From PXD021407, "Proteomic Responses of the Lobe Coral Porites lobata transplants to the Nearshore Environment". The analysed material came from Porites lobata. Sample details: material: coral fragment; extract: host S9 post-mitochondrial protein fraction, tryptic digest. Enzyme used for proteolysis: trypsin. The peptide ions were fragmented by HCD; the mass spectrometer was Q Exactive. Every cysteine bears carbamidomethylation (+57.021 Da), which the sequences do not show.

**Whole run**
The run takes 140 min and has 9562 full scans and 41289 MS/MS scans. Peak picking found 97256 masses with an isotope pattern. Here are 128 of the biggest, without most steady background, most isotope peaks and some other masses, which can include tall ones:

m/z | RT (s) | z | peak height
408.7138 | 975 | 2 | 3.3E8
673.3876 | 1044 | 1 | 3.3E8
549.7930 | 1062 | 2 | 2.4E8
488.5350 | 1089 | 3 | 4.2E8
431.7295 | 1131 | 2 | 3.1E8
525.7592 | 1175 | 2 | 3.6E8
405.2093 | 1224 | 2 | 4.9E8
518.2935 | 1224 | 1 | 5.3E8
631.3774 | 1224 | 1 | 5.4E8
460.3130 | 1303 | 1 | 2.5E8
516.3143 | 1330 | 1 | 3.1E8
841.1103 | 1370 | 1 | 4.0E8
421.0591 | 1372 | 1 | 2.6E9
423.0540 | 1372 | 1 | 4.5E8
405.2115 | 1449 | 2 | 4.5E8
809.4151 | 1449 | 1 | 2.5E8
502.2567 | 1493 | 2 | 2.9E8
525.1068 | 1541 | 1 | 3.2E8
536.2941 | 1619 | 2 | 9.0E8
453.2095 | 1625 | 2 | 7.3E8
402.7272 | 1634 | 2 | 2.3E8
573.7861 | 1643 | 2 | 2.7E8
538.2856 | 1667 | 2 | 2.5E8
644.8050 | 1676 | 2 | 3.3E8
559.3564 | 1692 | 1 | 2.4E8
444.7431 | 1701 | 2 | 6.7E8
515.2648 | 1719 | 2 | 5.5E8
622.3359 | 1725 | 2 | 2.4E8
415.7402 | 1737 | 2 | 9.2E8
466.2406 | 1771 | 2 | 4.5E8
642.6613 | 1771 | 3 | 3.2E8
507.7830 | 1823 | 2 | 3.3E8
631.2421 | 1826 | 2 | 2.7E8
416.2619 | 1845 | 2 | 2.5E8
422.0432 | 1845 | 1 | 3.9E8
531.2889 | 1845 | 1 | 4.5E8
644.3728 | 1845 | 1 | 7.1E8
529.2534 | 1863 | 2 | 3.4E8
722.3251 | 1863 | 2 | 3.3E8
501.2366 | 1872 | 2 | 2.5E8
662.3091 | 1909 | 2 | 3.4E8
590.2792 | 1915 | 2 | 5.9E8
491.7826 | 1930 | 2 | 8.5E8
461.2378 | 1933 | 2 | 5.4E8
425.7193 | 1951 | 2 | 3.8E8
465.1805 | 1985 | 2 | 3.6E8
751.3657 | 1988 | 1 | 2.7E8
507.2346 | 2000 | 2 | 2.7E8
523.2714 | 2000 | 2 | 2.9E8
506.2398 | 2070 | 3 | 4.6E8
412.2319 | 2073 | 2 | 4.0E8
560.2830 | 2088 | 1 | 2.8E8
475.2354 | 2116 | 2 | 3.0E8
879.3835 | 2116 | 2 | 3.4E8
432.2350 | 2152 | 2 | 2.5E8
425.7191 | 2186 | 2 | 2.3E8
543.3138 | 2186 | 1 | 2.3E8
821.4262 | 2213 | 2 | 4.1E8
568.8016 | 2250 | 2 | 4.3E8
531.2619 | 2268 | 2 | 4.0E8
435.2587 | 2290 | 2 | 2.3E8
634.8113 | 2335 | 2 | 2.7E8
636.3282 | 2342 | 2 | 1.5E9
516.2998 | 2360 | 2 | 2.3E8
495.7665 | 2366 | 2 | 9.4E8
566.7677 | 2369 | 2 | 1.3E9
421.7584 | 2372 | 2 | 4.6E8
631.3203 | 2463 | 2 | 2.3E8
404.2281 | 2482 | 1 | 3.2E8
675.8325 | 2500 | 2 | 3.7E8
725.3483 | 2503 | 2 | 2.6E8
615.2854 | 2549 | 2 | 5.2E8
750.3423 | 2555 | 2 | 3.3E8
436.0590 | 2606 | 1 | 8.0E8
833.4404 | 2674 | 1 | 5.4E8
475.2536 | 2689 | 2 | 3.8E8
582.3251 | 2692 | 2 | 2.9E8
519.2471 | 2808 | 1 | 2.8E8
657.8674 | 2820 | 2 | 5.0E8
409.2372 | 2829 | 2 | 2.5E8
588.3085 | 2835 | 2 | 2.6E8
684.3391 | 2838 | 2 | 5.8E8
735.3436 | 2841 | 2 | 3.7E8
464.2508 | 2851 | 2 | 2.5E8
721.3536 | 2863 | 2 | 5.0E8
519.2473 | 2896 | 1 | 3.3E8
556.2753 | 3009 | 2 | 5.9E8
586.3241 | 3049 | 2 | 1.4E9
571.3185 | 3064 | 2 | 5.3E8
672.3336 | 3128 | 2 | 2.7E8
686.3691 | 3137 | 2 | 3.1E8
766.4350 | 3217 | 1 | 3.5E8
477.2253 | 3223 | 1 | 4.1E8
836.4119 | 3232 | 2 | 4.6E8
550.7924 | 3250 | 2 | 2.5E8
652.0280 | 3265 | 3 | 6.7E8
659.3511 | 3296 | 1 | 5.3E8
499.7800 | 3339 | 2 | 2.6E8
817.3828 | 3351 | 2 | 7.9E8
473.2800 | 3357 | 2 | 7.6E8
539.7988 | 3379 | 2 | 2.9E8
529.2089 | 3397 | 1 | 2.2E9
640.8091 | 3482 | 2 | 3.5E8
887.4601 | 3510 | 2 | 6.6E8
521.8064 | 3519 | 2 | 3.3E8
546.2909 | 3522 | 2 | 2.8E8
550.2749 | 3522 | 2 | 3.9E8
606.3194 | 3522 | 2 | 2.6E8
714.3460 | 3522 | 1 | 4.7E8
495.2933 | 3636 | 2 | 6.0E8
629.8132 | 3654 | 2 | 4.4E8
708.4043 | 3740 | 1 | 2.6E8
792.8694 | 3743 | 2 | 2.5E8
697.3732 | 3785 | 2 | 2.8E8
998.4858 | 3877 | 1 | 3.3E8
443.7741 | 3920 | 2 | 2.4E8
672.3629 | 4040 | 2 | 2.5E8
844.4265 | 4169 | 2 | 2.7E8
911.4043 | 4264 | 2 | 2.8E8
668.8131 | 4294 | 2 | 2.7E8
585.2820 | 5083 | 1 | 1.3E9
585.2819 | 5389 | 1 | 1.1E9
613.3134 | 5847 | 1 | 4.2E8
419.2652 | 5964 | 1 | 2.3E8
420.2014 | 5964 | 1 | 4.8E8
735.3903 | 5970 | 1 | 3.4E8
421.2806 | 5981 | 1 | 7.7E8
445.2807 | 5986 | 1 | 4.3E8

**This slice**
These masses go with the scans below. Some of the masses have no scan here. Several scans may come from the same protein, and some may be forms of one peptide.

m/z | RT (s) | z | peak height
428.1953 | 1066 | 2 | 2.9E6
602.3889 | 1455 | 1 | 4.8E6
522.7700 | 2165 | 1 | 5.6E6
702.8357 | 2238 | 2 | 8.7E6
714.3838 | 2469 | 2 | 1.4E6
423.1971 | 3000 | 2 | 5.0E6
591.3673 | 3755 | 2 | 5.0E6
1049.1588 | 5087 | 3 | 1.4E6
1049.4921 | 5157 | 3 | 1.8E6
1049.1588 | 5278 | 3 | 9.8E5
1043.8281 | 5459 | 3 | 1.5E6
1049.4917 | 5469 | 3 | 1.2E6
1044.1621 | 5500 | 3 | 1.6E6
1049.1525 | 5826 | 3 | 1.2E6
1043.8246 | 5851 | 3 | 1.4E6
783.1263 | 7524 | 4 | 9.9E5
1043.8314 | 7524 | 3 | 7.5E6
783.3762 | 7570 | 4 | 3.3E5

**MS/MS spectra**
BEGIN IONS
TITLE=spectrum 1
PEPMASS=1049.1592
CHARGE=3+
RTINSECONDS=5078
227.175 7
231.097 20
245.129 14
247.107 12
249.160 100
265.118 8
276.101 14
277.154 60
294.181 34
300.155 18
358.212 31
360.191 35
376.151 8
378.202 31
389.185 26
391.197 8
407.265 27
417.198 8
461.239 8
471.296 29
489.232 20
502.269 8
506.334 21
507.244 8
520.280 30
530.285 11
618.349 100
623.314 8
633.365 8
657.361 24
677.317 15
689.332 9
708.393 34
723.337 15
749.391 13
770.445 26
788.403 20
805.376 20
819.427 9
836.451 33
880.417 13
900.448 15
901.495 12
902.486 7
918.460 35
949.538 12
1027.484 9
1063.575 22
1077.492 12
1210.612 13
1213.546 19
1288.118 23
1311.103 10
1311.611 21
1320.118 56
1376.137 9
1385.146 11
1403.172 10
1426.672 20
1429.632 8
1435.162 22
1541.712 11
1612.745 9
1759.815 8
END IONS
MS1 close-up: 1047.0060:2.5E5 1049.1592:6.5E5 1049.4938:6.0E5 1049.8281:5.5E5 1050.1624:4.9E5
Best hit: LYTEPSSTLHQEFADSEM[Oxidation]NLQSDVLFK 0.99
Assignments: 231.097 is internal TE | 247.107 is internal YT-18 | 249.160 is a2 | 265.118 is internal YT | 277.154 is b2 | 294.181 is y2 | 360.191 is b3-18 | 378.202 is b3 | 407.265 is y3 | 489.232 is b4-18 | 506.334 is y4 | 507.244 is b4 | 623.314 is internal PSSTLH | 708.393 is y6 | 819.427 is y7-17 | 836.451 is y7 | 880.417 is y15^2 | 949.538 is y8 | 1063.575 is y9 | 1077.492 is y18^2 | 1210.612 is y10 | 1288.118 is y23-64^2 | 1311.103 is y23-18^2 | 1311.611 is y23-17^2 | 1320.118 is y23^2 | 1376.137 is y24-17^2 | 1435.162 is y25^2 | 1541.712 is y13 | 1612.745 is y14 | 1759.815 is y15

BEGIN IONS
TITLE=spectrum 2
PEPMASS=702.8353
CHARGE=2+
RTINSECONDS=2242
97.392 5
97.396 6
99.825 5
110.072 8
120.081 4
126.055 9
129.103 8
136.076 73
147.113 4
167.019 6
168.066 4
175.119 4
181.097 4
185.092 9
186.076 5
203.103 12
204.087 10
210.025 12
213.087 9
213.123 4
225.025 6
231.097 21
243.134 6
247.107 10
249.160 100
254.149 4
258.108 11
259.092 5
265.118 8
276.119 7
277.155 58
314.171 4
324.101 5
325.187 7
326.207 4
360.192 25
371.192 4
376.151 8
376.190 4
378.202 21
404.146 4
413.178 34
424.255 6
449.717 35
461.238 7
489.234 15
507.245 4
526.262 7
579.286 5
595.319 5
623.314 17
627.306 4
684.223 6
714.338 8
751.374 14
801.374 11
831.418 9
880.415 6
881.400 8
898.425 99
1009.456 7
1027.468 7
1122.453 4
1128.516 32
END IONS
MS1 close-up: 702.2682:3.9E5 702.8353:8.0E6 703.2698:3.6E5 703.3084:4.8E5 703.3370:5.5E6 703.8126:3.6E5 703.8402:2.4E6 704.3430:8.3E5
Against scan 1, this peptide measures about 1740.80 Da lighter. Shared peaks include that scan's b2, b3 and b4. Shifted by that mass, divided by the ion's charge: scan 1's y23^2 to 449.717 (y8^2 here).
Best hit: LYTEPSSTLHQE 0.99
Assignments: 110.072 is Imm-H | 136.076 is Imm-Y | 185.092 is internal PS | 203.103 is internal TE-28 | 213.087 is internal TE-18 | 231.097 is internal TE | 247.107 is internal YT-18 | 249.160 is a2 | 258.108 is y2-18 | 259.092 is y2-17 | 265.118 is internal YT | 276.119 is y2 | 277.155 is b2 | 360.192 is b3-18 | 378.202 is b3 | 413.178 is y3 | 449.717 is y8^2 | 489.234 is b4-18 | 507.245 is b4 | 526.262 is y4 | 623.314 is internal PSSTLH | 627.306 is y5 | 714.338 is y6 | 801.374 is y7 | 880.415 is y8-18 | 881.400 is y8-17 | 898.425 is y8 | 1009.456 is y9-18 | 1027.468 is y9 | 1128.516 is y10

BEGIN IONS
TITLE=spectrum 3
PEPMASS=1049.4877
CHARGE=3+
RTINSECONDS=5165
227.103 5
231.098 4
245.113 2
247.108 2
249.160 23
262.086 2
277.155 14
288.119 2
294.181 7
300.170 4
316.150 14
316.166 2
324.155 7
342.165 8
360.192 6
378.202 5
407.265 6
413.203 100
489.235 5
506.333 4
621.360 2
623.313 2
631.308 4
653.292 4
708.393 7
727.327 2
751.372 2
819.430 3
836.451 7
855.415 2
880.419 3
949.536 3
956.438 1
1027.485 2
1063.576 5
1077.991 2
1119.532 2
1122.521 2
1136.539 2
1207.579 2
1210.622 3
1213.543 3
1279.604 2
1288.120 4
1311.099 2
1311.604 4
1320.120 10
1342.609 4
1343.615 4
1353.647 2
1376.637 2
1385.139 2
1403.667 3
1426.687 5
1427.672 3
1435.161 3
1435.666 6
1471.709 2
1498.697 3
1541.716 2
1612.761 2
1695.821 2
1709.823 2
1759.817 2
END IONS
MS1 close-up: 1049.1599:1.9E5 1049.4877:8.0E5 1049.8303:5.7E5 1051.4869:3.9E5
Against scan 1, the neutral mass is about 0.99 Da heavier. Recurring here: scan 1's y7, y8, y9, y10, y13, y14, y15 and y15^2. Moved by the same mass, divided by the ion's charge: scan 1's y18^2 to 1077.991, y25^2 to 1435.666.
Best hit: LYTEPSSTLHQ[Deamidated]EFADSEM[Oxidation]NLQSDVLFK 0.85; LYTEPSSTLHQEFADSEM[Oxidation]NLQSDVLFK via the M+1 peak 0.10
Assignments for the leading candidate: 249.160 is a2 | 277.155 is b2 | 294.181 is y2 | 360.192 is b3-18 | 378.202 is b3 | 407.265 is y3 | 489.235 is b4-18 | 506.333 is y4 | 621.360 is y5 | 623.313 is internal PSSTLH | 708.393 is y6 | 819.430 is y7-17 | 836.451 is y7 | 880.419 is y15^2 | 949.536 is y8 | 1063.576 is y9 | 1077.991 is y18^2 | 1210.622 is y10 | 1311.604 is y23-18^2 | 1385.139 is y24^2 | 1426.687 is y12 | 1435.666 is y25^2 | 1541.716 is y13 | 1612.761 is y14 | 1695.821 is y15-64 | 1759.817 is y15

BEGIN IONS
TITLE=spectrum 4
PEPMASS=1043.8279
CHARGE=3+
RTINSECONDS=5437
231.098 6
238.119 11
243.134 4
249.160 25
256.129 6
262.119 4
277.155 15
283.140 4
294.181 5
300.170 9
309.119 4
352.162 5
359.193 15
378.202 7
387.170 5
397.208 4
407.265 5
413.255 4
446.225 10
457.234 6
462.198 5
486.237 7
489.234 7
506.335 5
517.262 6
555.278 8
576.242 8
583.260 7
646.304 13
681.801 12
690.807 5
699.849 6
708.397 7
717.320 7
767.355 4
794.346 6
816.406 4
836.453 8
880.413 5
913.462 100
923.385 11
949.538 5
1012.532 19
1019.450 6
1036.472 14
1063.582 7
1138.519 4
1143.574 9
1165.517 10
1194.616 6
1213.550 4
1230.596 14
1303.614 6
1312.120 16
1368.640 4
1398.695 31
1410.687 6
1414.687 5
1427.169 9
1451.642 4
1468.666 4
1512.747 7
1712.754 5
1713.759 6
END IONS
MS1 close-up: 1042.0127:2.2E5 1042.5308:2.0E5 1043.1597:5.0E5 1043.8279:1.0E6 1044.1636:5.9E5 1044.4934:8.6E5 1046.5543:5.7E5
Compared with scan 1, the neutral mass is about 15.99 Da lighter. Recurring here: scan 1's b3, y2, y3, y4, y6, y7, y8 and y9. Moved by the same mass, divided by the ion's charge: that scan's y10 to 1194.616, y23^2 to 1312.120, y25^2 to 1427.169.
Best hit: LYTEPSSTLHQEFADSEMNLQSDVLFK 0.99
Assignments: 249.160 is a2 | 277.155 is b2 | 294.181 is y2 | 378.202 is b3 | 407.265 is y3 | 489.234 is b4-18 | 506.335 is y4 | 708.397 is y6 | 767.355 is b13^2 | 836.453 is y7 | 949.538 is y8 | 1063.582 is y9 | 1138.519 is b20-18^2 | 1194.616 is y10 | 1303.614 is y23-17^2 | 1312.120 is y23^2 | 1368.640 is b12-18 | 1410.687 is y12 | 1427.169 is y25^2

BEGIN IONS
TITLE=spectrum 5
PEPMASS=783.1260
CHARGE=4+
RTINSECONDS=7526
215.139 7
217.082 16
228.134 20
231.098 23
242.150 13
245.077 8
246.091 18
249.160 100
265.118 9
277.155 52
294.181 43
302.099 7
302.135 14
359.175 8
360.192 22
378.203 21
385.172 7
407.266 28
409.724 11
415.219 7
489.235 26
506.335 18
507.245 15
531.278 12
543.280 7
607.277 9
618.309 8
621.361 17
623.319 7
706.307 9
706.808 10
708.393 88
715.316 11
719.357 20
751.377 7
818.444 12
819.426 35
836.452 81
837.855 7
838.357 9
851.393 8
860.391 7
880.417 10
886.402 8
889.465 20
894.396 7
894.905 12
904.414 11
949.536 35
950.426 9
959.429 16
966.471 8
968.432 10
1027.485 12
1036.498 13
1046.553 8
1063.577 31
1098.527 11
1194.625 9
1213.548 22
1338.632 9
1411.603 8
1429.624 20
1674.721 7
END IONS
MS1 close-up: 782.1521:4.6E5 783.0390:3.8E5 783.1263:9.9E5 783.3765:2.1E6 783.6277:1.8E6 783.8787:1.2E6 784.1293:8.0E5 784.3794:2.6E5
Same neutral mass as scan 4, at another charge, but 35 min later. Recurring here: that scan's y2, y3, y4, y6, y7, y8, y9 and y10.
Best hit: LYTEPSSTLHQEFADSEMNLQSDVLFK 0.99
Assignments: 215.139 is internal TL | 217.082 is internal SE | 228.134 is internal NL | 231.098 is internal TE | 242.150 is internal LQ | 246.091 is internal MN | 249.160 is a2 | 265.118 is internal YT | 277.155 is b2 | 294.181 is y2 | 302.135 is internal SDV | 359.175 is internal MNL | 360.192 is b3-18 | 378.203 is b3 | 407.266 is y3 | 409.724 is y7-18^2 | 415.219 is internal SDVL | 489.235 is b4-18 | 506.335 is y4 | 507.245 is b4 | 621.361 is y5 | 623.319 is internal PSSTLH | 708.393 is y6 | 818.444 is y7-18 | 819.426 is y7-17 | 836.452 is y7 | 851.393 is b15-18^2 | 860.391 is b15^2 | 894.905 is b16-18^2 | 949.536 is y8 | 959.429 is b17-18^2 | 968.432 is b17^2 | 1046.553 is y9-17 | 1063.577 is y9 | 1194.625 is y10

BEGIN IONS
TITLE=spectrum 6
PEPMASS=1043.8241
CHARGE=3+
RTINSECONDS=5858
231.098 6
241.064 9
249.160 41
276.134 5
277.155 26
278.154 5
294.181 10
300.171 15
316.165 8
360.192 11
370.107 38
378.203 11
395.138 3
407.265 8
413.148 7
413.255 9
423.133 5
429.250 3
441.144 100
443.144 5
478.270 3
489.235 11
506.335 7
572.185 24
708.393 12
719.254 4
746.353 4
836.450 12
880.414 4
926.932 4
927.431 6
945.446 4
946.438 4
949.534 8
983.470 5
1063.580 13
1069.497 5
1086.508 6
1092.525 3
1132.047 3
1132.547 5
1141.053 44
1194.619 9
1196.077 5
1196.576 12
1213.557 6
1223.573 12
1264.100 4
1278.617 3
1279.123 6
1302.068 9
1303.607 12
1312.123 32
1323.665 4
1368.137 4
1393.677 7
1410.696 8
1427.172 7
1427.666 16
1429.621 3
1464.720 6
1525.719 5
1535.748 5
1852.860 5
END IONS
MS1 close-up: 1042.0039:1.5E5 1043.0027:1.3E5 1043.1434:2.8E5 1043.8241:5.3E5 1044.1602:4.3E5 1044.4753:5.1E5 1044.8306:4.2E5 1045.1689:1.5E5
Same precursor as scan 4, but 7 min later. Shared peaks include scan 4's y6, y7, y8, y9, y10, y12, y23^2 and y25^2.
Best hit: LYTEPSSTLHQEFADSEMNLQSDVLFK 0.90
Assignments: 249.160 is a2 | 277.155 is b2 | 294.181 is y2 | 360.192 is b3-18 | 378.203 is b3 | 407.265 is y3 | 489.235 is b4-18 | 506.335 is y4 | 708.393 is y6 | 836.450 is y7 | 949.534 is y8 | 1063.580 is y9 | 1069.497 is y18^2 | 1194.619 is y10 | 1303.607 is y23-17^2 | 1312.123 is y23^2 | 1323.665 is y11 | 1368.137 is y24-17^2 | 1393.677 is y12-17 | 1410.696 is y12 | 1427.172 is y25^2 | 1427.666 is y25^2 M+1 | 1525.719 is y13

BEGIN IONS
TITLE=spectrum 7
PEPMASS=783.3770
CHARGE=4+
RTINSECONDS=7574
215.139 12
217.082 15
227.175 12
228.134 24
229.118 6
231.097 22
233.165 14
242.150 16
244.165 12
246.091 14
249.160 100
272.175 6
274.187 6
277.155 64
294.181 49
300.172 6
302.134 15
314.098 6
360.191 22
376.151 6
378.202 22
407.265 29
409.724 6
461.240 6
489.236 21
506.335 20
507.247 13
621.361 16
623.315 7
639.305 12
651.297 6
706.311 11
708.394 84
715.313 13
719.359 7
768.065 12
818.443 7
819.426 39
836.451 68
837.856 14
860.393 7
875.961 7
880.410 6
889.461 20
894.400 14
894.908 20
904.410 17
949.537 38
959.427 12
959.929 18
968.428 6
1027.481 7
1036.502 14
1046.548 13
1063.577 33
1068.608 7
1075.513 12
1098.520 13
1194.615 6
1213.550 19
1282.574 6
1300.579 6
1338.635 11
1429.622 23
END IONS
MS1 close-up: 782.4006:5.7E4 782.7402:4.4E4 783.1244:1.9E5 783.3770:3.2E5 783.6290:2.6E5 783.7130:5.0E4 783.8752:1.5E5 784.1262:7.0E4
Best hit: LYTEPSSTLHQEFADSEMNLQSDVLFK via the M+1 peak 0.99
Assignments: 215.139 is internal TL | 217.082 is internal SE | 228.134 is internal NL | 231.097 is internal TE | 242.150 is internal LQ | 246.091 is internal MN | 249.160 is a2 | 277.155 is b2 | 294.181 is y2 | 302.134 is internal SDV | 360.191 is b3-18 | 378.202 is b3 | 407.265 is y3 | 409.724 is y7-18^2 | 489.236 is b4-18 | 506.335 is y4 | 507.247 is b4 | 621.361 is y5 | 623.315 is internal PSSTLH | 708.394 is y6 | 818.443 is y7-18 | 819.426 is y7-17 | 836.451 is y7 | 860.393 is b15^2 | 894.908 is b16-18^2 | 949.537 is y8 | 959.427 is b17-18^2 | 959.929 is b17-17^2 | 968.428 is b17^2 | 1046.548 is y9-17 | 1063.577 is y9 | 1194.615 is y10

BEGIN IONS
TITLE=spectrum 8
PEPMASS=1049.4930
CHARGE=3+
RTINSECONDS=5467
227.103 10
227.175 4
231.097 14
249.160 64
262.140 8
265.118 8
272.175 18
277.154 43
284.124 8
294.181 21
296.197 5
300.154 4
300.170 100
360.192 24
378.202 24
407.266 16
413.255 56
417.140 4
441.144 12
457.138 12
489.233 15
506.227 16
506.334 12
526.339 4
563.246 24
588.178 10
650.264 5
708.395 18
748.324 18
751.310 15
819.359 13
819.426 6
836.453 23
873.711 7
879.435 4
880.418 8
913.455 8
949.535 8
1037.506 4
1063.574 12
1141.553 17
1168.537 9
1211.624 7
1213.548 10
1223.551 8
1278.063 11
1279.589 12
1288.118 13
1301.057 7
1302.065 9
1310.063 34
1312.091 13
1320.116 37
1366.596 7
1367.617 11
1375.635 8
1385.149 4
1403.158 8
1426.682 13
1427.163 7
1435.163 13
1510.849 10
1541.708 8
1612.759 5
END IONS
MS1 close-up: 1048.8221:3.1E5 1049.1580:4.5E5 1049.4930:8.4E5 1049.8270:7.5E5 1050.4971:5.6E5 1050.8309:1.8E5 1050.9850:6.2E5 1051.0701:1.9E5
Best hit: LYTEPSSTLHQEFADSEM[Oxidation]NLQSDVLFK via the M+1 peak 0.90
Assignments: 249.160 is a2 | 277.154 is b2 | 294.181 is y2 | 360.192 is b3-18 | 378.202 is b3 | 407.266 is y3 | 489.233 is b4-18 | 506.334 is y4 | 708.395 is y6 | 819.426 is y7-17 | 836.453 is y7 | 880.418 is y15^2 | 949.535 is y8 | 1063.574 is y9 | 1288.118 is y23-64^2 | 1320.116 is y23^2 | 1375.635 is y24-18^2 | 1403.158 is y25-64^2 | 1426.682 is y12 | 1435.163 is y25^2 | 1541.708 is y13 | 1612.759 is y14

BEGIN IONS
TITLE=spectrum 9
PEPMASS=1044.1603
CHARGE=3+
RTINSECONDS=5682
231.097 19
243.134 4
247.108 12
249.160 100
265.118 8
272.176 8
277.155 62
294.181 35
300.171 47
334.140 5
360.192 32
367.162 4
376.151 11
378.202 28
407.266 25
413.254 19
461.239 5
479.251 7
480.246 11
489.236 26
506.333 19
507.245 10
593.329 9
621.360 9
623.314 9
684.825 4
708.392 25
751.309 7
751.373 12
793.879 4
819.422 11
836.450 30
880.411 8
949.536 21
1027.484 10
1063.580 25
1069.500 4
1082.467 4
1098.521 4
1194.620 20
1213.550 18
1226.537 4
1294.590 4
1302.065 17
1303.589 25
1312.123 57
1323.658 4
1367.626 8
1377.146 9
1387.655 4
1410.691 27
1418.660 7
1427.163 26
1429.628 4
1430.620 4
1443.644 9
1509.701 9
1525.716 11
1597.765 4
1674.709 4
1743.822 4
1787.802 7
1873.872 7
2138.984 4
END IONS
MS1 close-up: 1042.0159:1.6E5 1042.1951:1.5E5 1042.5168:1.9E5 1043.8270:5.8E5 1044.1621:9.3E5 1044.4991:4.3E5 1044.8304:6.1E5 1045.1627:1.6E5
Best hit: LYTEPSSTLHQEFADSEMNLQSDVLFK via the M+1 peak 0.90
Assignments: 231.097 is internal TE | 247.108 is internal YT-18 | 249.160 is a2 | 265.118 is internal YT | 277.155 is b2 | 294.181 is y2 | 334.140 is internal FAD | 360.192 is b3-18 | 378.202 is b3 | 407.266 is y3 | 479.251 is a4 | 489.236 is b4-18 | 506.333 is y4 | 507.245 is b4 | 621.360 is y5 | 623.314 is internal PSSTLH | 684.825 is b12-18^2 | 708.392 is y6 | 793.879 is b14-18^2 | 819.422 is y7-17 | 836.450 is y7 | 949.536 is y8 | 1063.580 is y9 | 1069.500 is y18^2 | 1082.467 is b19-17^2 | 1194.620 is y10 | 1312.123 is y23^2 | 1323.658 is y11 | 1367.626 is y24-18^2 | 1410.691 is y12 | 1418.660 is b25^2 | 1427.163 is y25^2 | 1525.716 is y13 | 1743.822 is y15

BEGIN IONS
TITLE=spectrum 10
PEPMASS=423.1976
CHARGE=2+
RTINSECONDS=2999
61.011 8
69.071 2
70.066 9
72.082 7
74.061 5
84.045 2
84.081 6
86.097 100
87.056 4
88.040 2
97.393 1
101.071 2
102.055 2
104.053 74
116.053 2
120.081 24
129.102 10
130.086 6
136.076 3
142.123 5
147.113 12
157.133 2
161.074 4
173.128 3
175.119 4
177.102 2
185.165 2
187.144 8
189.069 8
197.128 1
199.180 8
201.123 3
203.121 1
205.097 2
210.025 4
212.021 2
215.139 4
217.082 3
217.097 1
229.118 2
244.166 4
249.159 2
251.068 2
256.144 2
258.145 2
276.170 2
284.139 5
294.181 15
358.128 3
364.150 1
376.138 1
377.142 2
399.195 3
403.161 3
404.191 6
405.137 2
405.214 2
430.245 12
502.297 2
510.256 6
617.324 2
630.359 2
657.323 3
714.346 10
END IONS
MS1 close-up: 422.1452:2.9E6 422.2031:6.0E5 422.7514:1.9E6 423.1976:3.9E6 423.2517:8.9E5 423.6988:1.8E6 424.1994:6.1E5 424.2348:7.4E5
Best hit: MGFSEFK 0.98
Assignments: 84.045 is Imm-E-18 | 84.081 is Imm-K-17 | 102.055 is Imm-E | 104.053 is Imm-M | 120.081 is Imm-F | 129.102 is y1-18 | 130.086 is y1-17 | 147.113 is y1 | 161.074 is a2 | 189.069 is b2 | 276.170 is y2-18 | 294.181 is y2 | 364.150 is internal FSE | 405.214 is y3-18 | 510.256 is y4 | 657.323 is y5 | 714.346 is y6

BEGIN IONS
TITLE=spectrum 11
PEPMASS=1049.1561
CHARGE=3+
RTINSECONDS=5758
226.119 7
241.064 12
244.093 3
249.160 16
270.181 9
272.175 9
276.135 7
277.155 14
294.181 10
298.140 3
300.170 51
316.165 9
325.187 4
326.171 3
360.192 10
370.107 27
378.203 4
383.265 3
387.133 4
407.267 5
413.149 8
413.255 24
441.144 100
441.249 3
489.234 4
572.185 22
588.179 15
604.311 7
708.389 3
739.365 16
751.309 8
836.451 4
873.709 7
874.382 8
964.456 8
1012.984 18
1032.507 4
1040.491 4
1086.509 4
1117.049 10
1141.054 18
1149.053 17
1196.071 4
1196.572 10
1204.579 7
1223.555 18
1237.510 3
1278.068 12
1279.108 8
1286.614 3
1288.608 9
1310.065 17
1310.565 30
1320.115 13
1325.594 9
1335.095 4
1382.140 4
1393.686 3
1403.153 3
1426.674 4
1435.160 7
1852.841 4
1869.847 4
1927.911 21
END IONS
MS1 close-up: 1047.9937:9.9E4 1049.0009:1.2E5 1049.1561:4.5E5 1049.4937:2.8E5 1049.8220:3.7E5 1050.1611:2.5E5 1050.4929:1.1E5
Best hit: LYTEPSSTLHQEFADSEM[Oxidation]NLQSDVLFK 0.40
Assignments: 249.160 is a2 | 277.155 is b2 | 294.181 is y2 | 360.192 is b3-18 | 378.203 is b3 | 407.267 is y3 | 489.234 is b4-18 | 708.389 is y6 | 836.451 is y7 | 1320.115 is y23^2 | 1426.674 is y12 | 1435.160 is y25^2

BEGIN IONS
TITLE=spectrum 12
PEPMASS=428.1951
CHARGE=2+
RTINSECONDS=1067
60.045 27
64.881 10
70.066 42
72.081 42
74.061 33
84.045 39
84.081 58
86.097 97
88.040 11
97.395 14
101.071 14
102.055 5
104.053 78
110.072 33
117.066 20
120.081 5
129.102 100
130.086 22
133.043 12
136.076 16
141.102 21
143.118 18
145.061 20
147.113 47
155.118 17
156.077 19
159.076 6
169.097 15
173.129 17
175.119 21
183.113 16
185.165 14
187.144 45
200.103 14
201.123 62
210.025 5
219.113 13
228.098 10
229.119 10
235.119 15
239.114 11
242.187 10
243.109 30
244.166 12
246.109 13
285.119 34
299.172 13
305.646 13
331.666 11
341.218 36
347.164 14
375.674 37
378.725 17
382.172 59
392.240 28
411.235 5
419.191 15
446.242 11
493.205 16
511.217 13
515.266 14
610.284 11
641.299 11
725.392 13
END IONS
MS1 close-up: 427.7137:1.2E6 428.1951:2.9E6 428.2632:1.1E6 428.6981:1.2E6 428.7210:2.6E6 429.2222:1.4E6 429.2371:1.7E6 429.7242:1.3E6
Best hit: SGTVEPHE 0.98
Assignments: 60.045 is a1 | 70.066 is Imm-P | 72.081 is Imm-V | 74.061 is Imm-T | 84.045 is Imm-E-18 | 102.055 is Imm-E | 110.072 is Imm-H | 117.066 is a2 | 145.061 is b2 | 228.098 is b3-18 | 246.109 is b3 | 285.119 is y2 | 305.646 is y5^2 | 347.164 is y6-18^2 | 375.674 is y7-18^2 | 382.172 is y3 | 419.191 is precursor-18^2 | 493.205 is y4-18 | 511.217 is y4 | 610.284 is y5

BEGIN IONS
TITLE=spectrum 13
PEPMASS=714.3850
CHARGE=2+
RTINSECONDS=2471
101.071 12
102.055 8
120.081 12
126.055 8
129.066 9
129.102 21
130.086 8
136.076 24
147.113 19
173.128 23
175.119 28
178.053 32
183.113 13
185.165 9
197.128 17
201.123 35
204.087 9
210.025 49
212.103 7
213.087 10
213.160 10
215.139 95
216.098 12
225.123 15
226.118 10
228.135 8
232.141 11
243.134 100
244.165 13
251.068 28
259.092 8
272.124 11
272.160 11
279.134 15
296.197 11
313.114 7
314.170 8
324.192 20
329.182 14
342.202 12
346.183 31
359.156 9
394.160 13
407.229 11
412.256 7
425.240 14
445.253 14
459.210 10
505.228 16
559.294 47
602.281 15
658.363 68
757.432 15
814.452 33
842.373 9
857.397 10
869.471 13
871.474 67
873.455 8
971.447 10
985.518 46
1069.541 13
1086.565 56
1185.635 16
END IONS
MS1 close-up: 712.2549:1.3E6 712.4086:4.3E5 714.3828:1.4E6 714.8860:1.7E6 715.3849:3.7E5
Best hit: EIVTNGGVVNVNGR 0.99
Assignments: 102.055 is a1 | 173.128 is internal VT-28 | 175.119 is y1 | 183.113 is internal VT-18 | 185.165 is internal IV-28 | 201.123 is internal VT | 213.160 is internal IV | 215.139 is a2 | 216.098 is internal TN | 225.123 is b2-18 | 232.141 is y2 | 243.134 is b2 | 324.192 is b3-18 | 342.202 is b3 | 346.183 is y3 | 412.256 is internal VVNV | 425.240 is b4-18 | 445.253 is y4 | 559.294 is y5 | 658.363 is y6 | 757.432 is y7 | 814.452 is y8 | 869.471 is b9 | 871.474 is y9 | 985.518 is y10 | 1069.541 is y11-17 | 1086.565 is y11 | 1185.635 is y12

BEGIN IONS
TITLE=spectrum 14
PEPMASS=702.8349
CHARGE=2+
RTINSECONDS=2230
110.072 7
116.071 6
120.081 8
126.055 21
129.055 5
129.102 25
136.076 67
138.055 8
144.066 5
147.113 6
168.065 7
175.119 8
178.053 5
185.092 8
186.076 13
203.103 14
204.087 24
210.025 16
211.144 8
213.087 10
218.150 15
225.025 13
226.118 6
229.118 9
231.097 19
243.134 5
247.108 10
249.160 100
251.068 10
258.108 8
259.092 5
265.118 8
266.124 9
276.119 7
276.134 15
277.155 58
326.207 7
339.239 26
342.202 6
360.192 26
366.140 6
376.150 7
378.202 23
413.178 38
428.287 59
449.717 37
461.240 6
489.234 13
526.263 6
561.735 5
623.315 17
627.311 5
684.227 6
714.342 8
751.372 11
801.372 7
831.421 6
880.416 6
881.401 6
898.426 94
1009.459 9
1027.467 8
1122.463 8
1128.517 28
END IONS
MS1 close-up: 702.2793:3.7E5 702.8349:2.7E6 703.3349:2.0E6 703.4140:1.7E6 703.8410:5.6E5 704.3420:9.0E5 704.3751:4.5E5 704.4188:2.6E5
Same precursor as scan 2 and at about the same time. Recurring here: that scan's y4, y5, y6, y7, y8, y8^2, y9 and y10.
Best hit: LYTEPSSTLHQE 0.99
Assignments: 110.072 is Imm-H | 136.076 is Imm-Y | 185.092 is internal PS | 203.103 is internal TE-28 | 213.087 is internal TE-18 | 231.097 is internal TE | 247.108 is internal YT-18 | 249.160 is a2 | 258.108 is y2-18 | 259.092 is y2-17 | 265.118 is internal YT | 266.124 is internal HQ | 276.119 is y2 | 277.155 is b2 | 360.192 is b3-18 | 378.202 is b3 | 413.178 is y3 | 449.717 is y8^2 | 489.234 is b4-18 | 526.263 is y4 | 623.315 is internal PSSTLH | 627.311 is y5 | 714.342 is y6 | 801.372 is y7 | 880.416 is y8-18 | 881.401 is y8-17 | 898.426 is y8 | 1009.459 is y9-18 | 1027.467 is y9 | 1128.517 is y10

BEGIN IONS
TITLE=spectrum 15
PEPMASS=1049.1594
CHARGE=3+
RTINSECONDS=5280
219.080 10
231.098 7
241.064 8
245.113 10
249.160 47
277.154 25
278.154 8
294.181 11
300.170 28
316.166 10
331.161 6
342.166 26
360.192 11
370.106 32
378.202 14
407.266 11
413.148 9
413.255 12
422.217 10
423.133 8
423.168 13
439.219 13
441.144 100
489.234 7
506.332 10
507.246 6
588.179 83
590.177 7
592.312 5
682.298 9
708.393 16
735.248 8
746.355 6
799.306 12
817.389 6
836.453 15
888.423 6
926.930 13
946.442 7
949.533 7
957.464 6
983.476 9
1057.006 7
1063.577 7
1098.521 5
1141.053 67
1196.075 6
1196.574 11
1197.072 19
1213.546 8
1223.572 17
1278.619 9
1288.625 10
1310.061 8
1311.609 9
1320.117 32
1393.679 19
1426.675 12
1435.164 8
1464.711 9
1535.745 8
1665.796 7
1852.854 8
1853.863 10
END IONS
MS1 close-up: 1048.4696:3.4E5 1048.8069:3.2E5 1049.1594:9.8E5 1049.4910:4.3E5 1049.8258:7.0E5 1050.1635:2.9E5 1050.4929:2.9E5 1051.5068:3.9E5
The same precursor as scan 1, but 3 min later. Shared peaks include scan 1's y3, y4, y6, y7, y8, y9, y23^2 and y25^2.
Best hit: LYTEPSSTLHQEFADSEM[Oxidation]NLQSDVLFK 0.90
Assignments: 249.160 is a2 | 277.154 is b2 | 294.181 is y2 | 360.192 is b3-18 | 378.202 is b3 | 407.266 is y3 | 489.234 is b4-18 | 506.332 is y4 | 507.246 is b4 | 708.393 is y6 | 836.453 is y7 | 949.533 is y8 | 1063.577 is y9 | 1311.609 is y23-17^2 | 1320.117 is y23^2 | 1426.675 is y12 | 1435.164 is y25^2

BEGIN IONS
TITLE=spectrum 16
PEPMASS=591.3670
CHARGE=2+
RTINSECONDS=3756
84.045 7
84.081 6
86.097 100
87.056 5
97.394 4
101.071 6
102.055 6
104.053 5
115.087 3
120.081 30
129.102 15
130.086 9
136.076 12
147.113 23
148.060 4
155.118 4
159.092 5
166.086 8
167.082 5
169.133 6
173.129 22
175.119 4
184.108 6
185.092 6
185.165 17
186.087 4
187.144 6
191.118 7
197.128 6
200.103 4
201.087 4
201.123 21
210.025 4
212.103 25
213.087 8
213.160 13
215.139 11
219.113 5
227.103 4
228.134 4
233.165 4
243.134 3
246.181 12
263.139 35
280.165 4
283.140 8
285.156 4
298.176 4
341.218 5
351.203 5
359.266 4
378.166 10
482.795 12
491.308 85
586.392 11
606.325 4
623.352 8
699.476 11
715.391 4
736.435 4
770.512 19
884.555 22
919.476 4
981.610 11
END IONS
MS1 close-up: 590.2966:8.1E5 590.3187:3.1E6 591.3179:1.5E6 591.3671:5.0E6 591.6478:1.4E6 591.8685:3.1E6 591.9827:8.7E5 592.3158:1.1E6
Best hit: LSPNALNIIVK 0.99
Assignments: 84.081 is Imm-K-17 | 86.097 is Imm-L/I | 87.056 is Imm-N | 129.102 is y1-18 | 130.086 is y1-17 | 147.113 is y1 | 167.082 is internal SP-18 | 173.129 is a2 | 184.108 is internal PN-28 | 185.092 is internal SP | 185.165 is internal IV-28 | 186.087 is internal NA | 201.123 is b2 | 212.103 is internal PN | 213.160 is internal IV | 228.134 is internal LN | 246.181 is y2 | 280.165 is b3-18 | 283.140 is internal PNA | 298.176 is b3 | 341.218 is internal LNI | 359.266 is y3 | 482.795 is y9-17^2 | 491.308 is y9^2 | 586.392 is y5 | 623.352 is internal PNALNI | 699.476 is y6 | 770.512 is y7 | 884.555 is y8 | 981.610 is y9

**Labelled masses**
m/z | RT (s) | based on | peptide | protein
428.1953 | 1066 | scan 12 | SGTVEPHE | EF-hand domain-containing protein (A0ABN8QXR7)
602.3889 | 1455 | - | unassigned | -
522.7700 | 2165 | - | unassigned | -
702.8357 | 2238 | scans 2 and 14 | LYTEPSSTLHQE | Beta/gamma crystallin 'Greek key' domain-containing protein (A0ABN8P776)
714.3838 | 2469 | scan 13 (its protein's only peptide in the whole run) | EIVTNGGVVNVNGR | Uncharacterized protein (A0ABN8P9J0) (rests on one peptide)
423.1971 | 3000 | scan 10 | MGFSEFK | EF-hand domain-containing protein (A0ABN8QXR7)
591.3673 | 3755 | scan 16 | LSPNALNIIVK | EF-hand domain-containing protein (A0ABN8QXR7)
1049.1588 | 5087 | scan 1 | LYTEPSSTLHQEFADSEM[Oxidation]NLQSDVLFK | Beta/gamma crystallin 'Greek key' domain-containing protein (A0ABN8P776)
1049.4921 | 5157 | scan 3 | LYTEPSSTLHQ[Deamidated]EFADSEM[Oxidation]NLQSDVLFK | Beta/gamma crystallin 'Greek key' domain-containing protein (A0ABN8P776)
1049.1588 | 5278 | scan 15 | LYTEPSSTLHQEFADSEM[Oxidation]NLQSDVLFK | Beta/gamma crystallin 'Greek key' domain-containing protein (A0ABN8P776)
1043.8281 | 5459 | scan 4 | LYTEPSSTLHQEFADSEMNLQSDVLFK | Beta/gamma crystallin 'Greek key' domain-containing protein (A0ABN8P776)
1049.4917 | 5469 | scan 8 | LYTEPSSTLHQEFADSEM[Oxidation]NLQSDVLFK via the M+1 peak | Beta/gamma crystallin 'Greek key' domain-containing protein (A0ABN8P776)
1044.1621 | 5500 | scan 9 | LYTEPSSTLHQEFADSEMNLQSDVLFK via the M+1 peak | Beta/gamma crystallin 'Greek key' domain-containing protein (A0ABN8P776)
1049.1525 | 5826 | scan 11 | LYTEPSSTLHQEFADSEM[Oxidation]NLQSDVLFK (only a guess) | Beta/gamma crystallin 'Greek key' domain-containing protein (A0ABN8P776), if the peptide is right
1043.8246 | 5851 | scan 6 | LYTEPSSTLHQEFADSEMNLQSDVLFK | Beta/gamma crystallin 'Greek key' domain-containing protein (A0ABN8P776)
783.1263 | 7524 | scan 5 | LYTEPSSTLHQEFADSEMNLQSDVLFK | Beta/gamma crystallin 'Greek key' domain-containing protein (A0ABN8P776)
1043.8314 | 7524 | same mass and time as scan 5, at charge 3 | LYTEPSSTLHQEFADSEMNLQSDVLFK | Beta/gamma crystallin 'Greek key' domain-containing protein (A0ABN8P776)
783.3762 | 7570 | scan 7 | LYTEPSSTLHQEFADSEMNLQSDVLFK via the M+1 peak | Beta/gamma crystallin 'Greek key' domain-containing protein (A0ABN8P776)

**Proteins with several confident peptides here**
- Scans 1, 2, 3, 4, 5, 6, 7, 8, 9, 14 and 15: 2 peptides of Beta/gamma crystallin 'Greek key' domain-containing protein (PLOB_00038349, A0ABN8P776). These scans cover residues 5-31 of its 174 residues. Scan 11 may belong here too.
- Scans 10, 12 and 16: 3 peptides of EF-hand domain-containing protein (PLOB_00010346, A0ABN8QXR7). These scans cover residues 112-118, 139-146 and 158-168 of its 232 residues.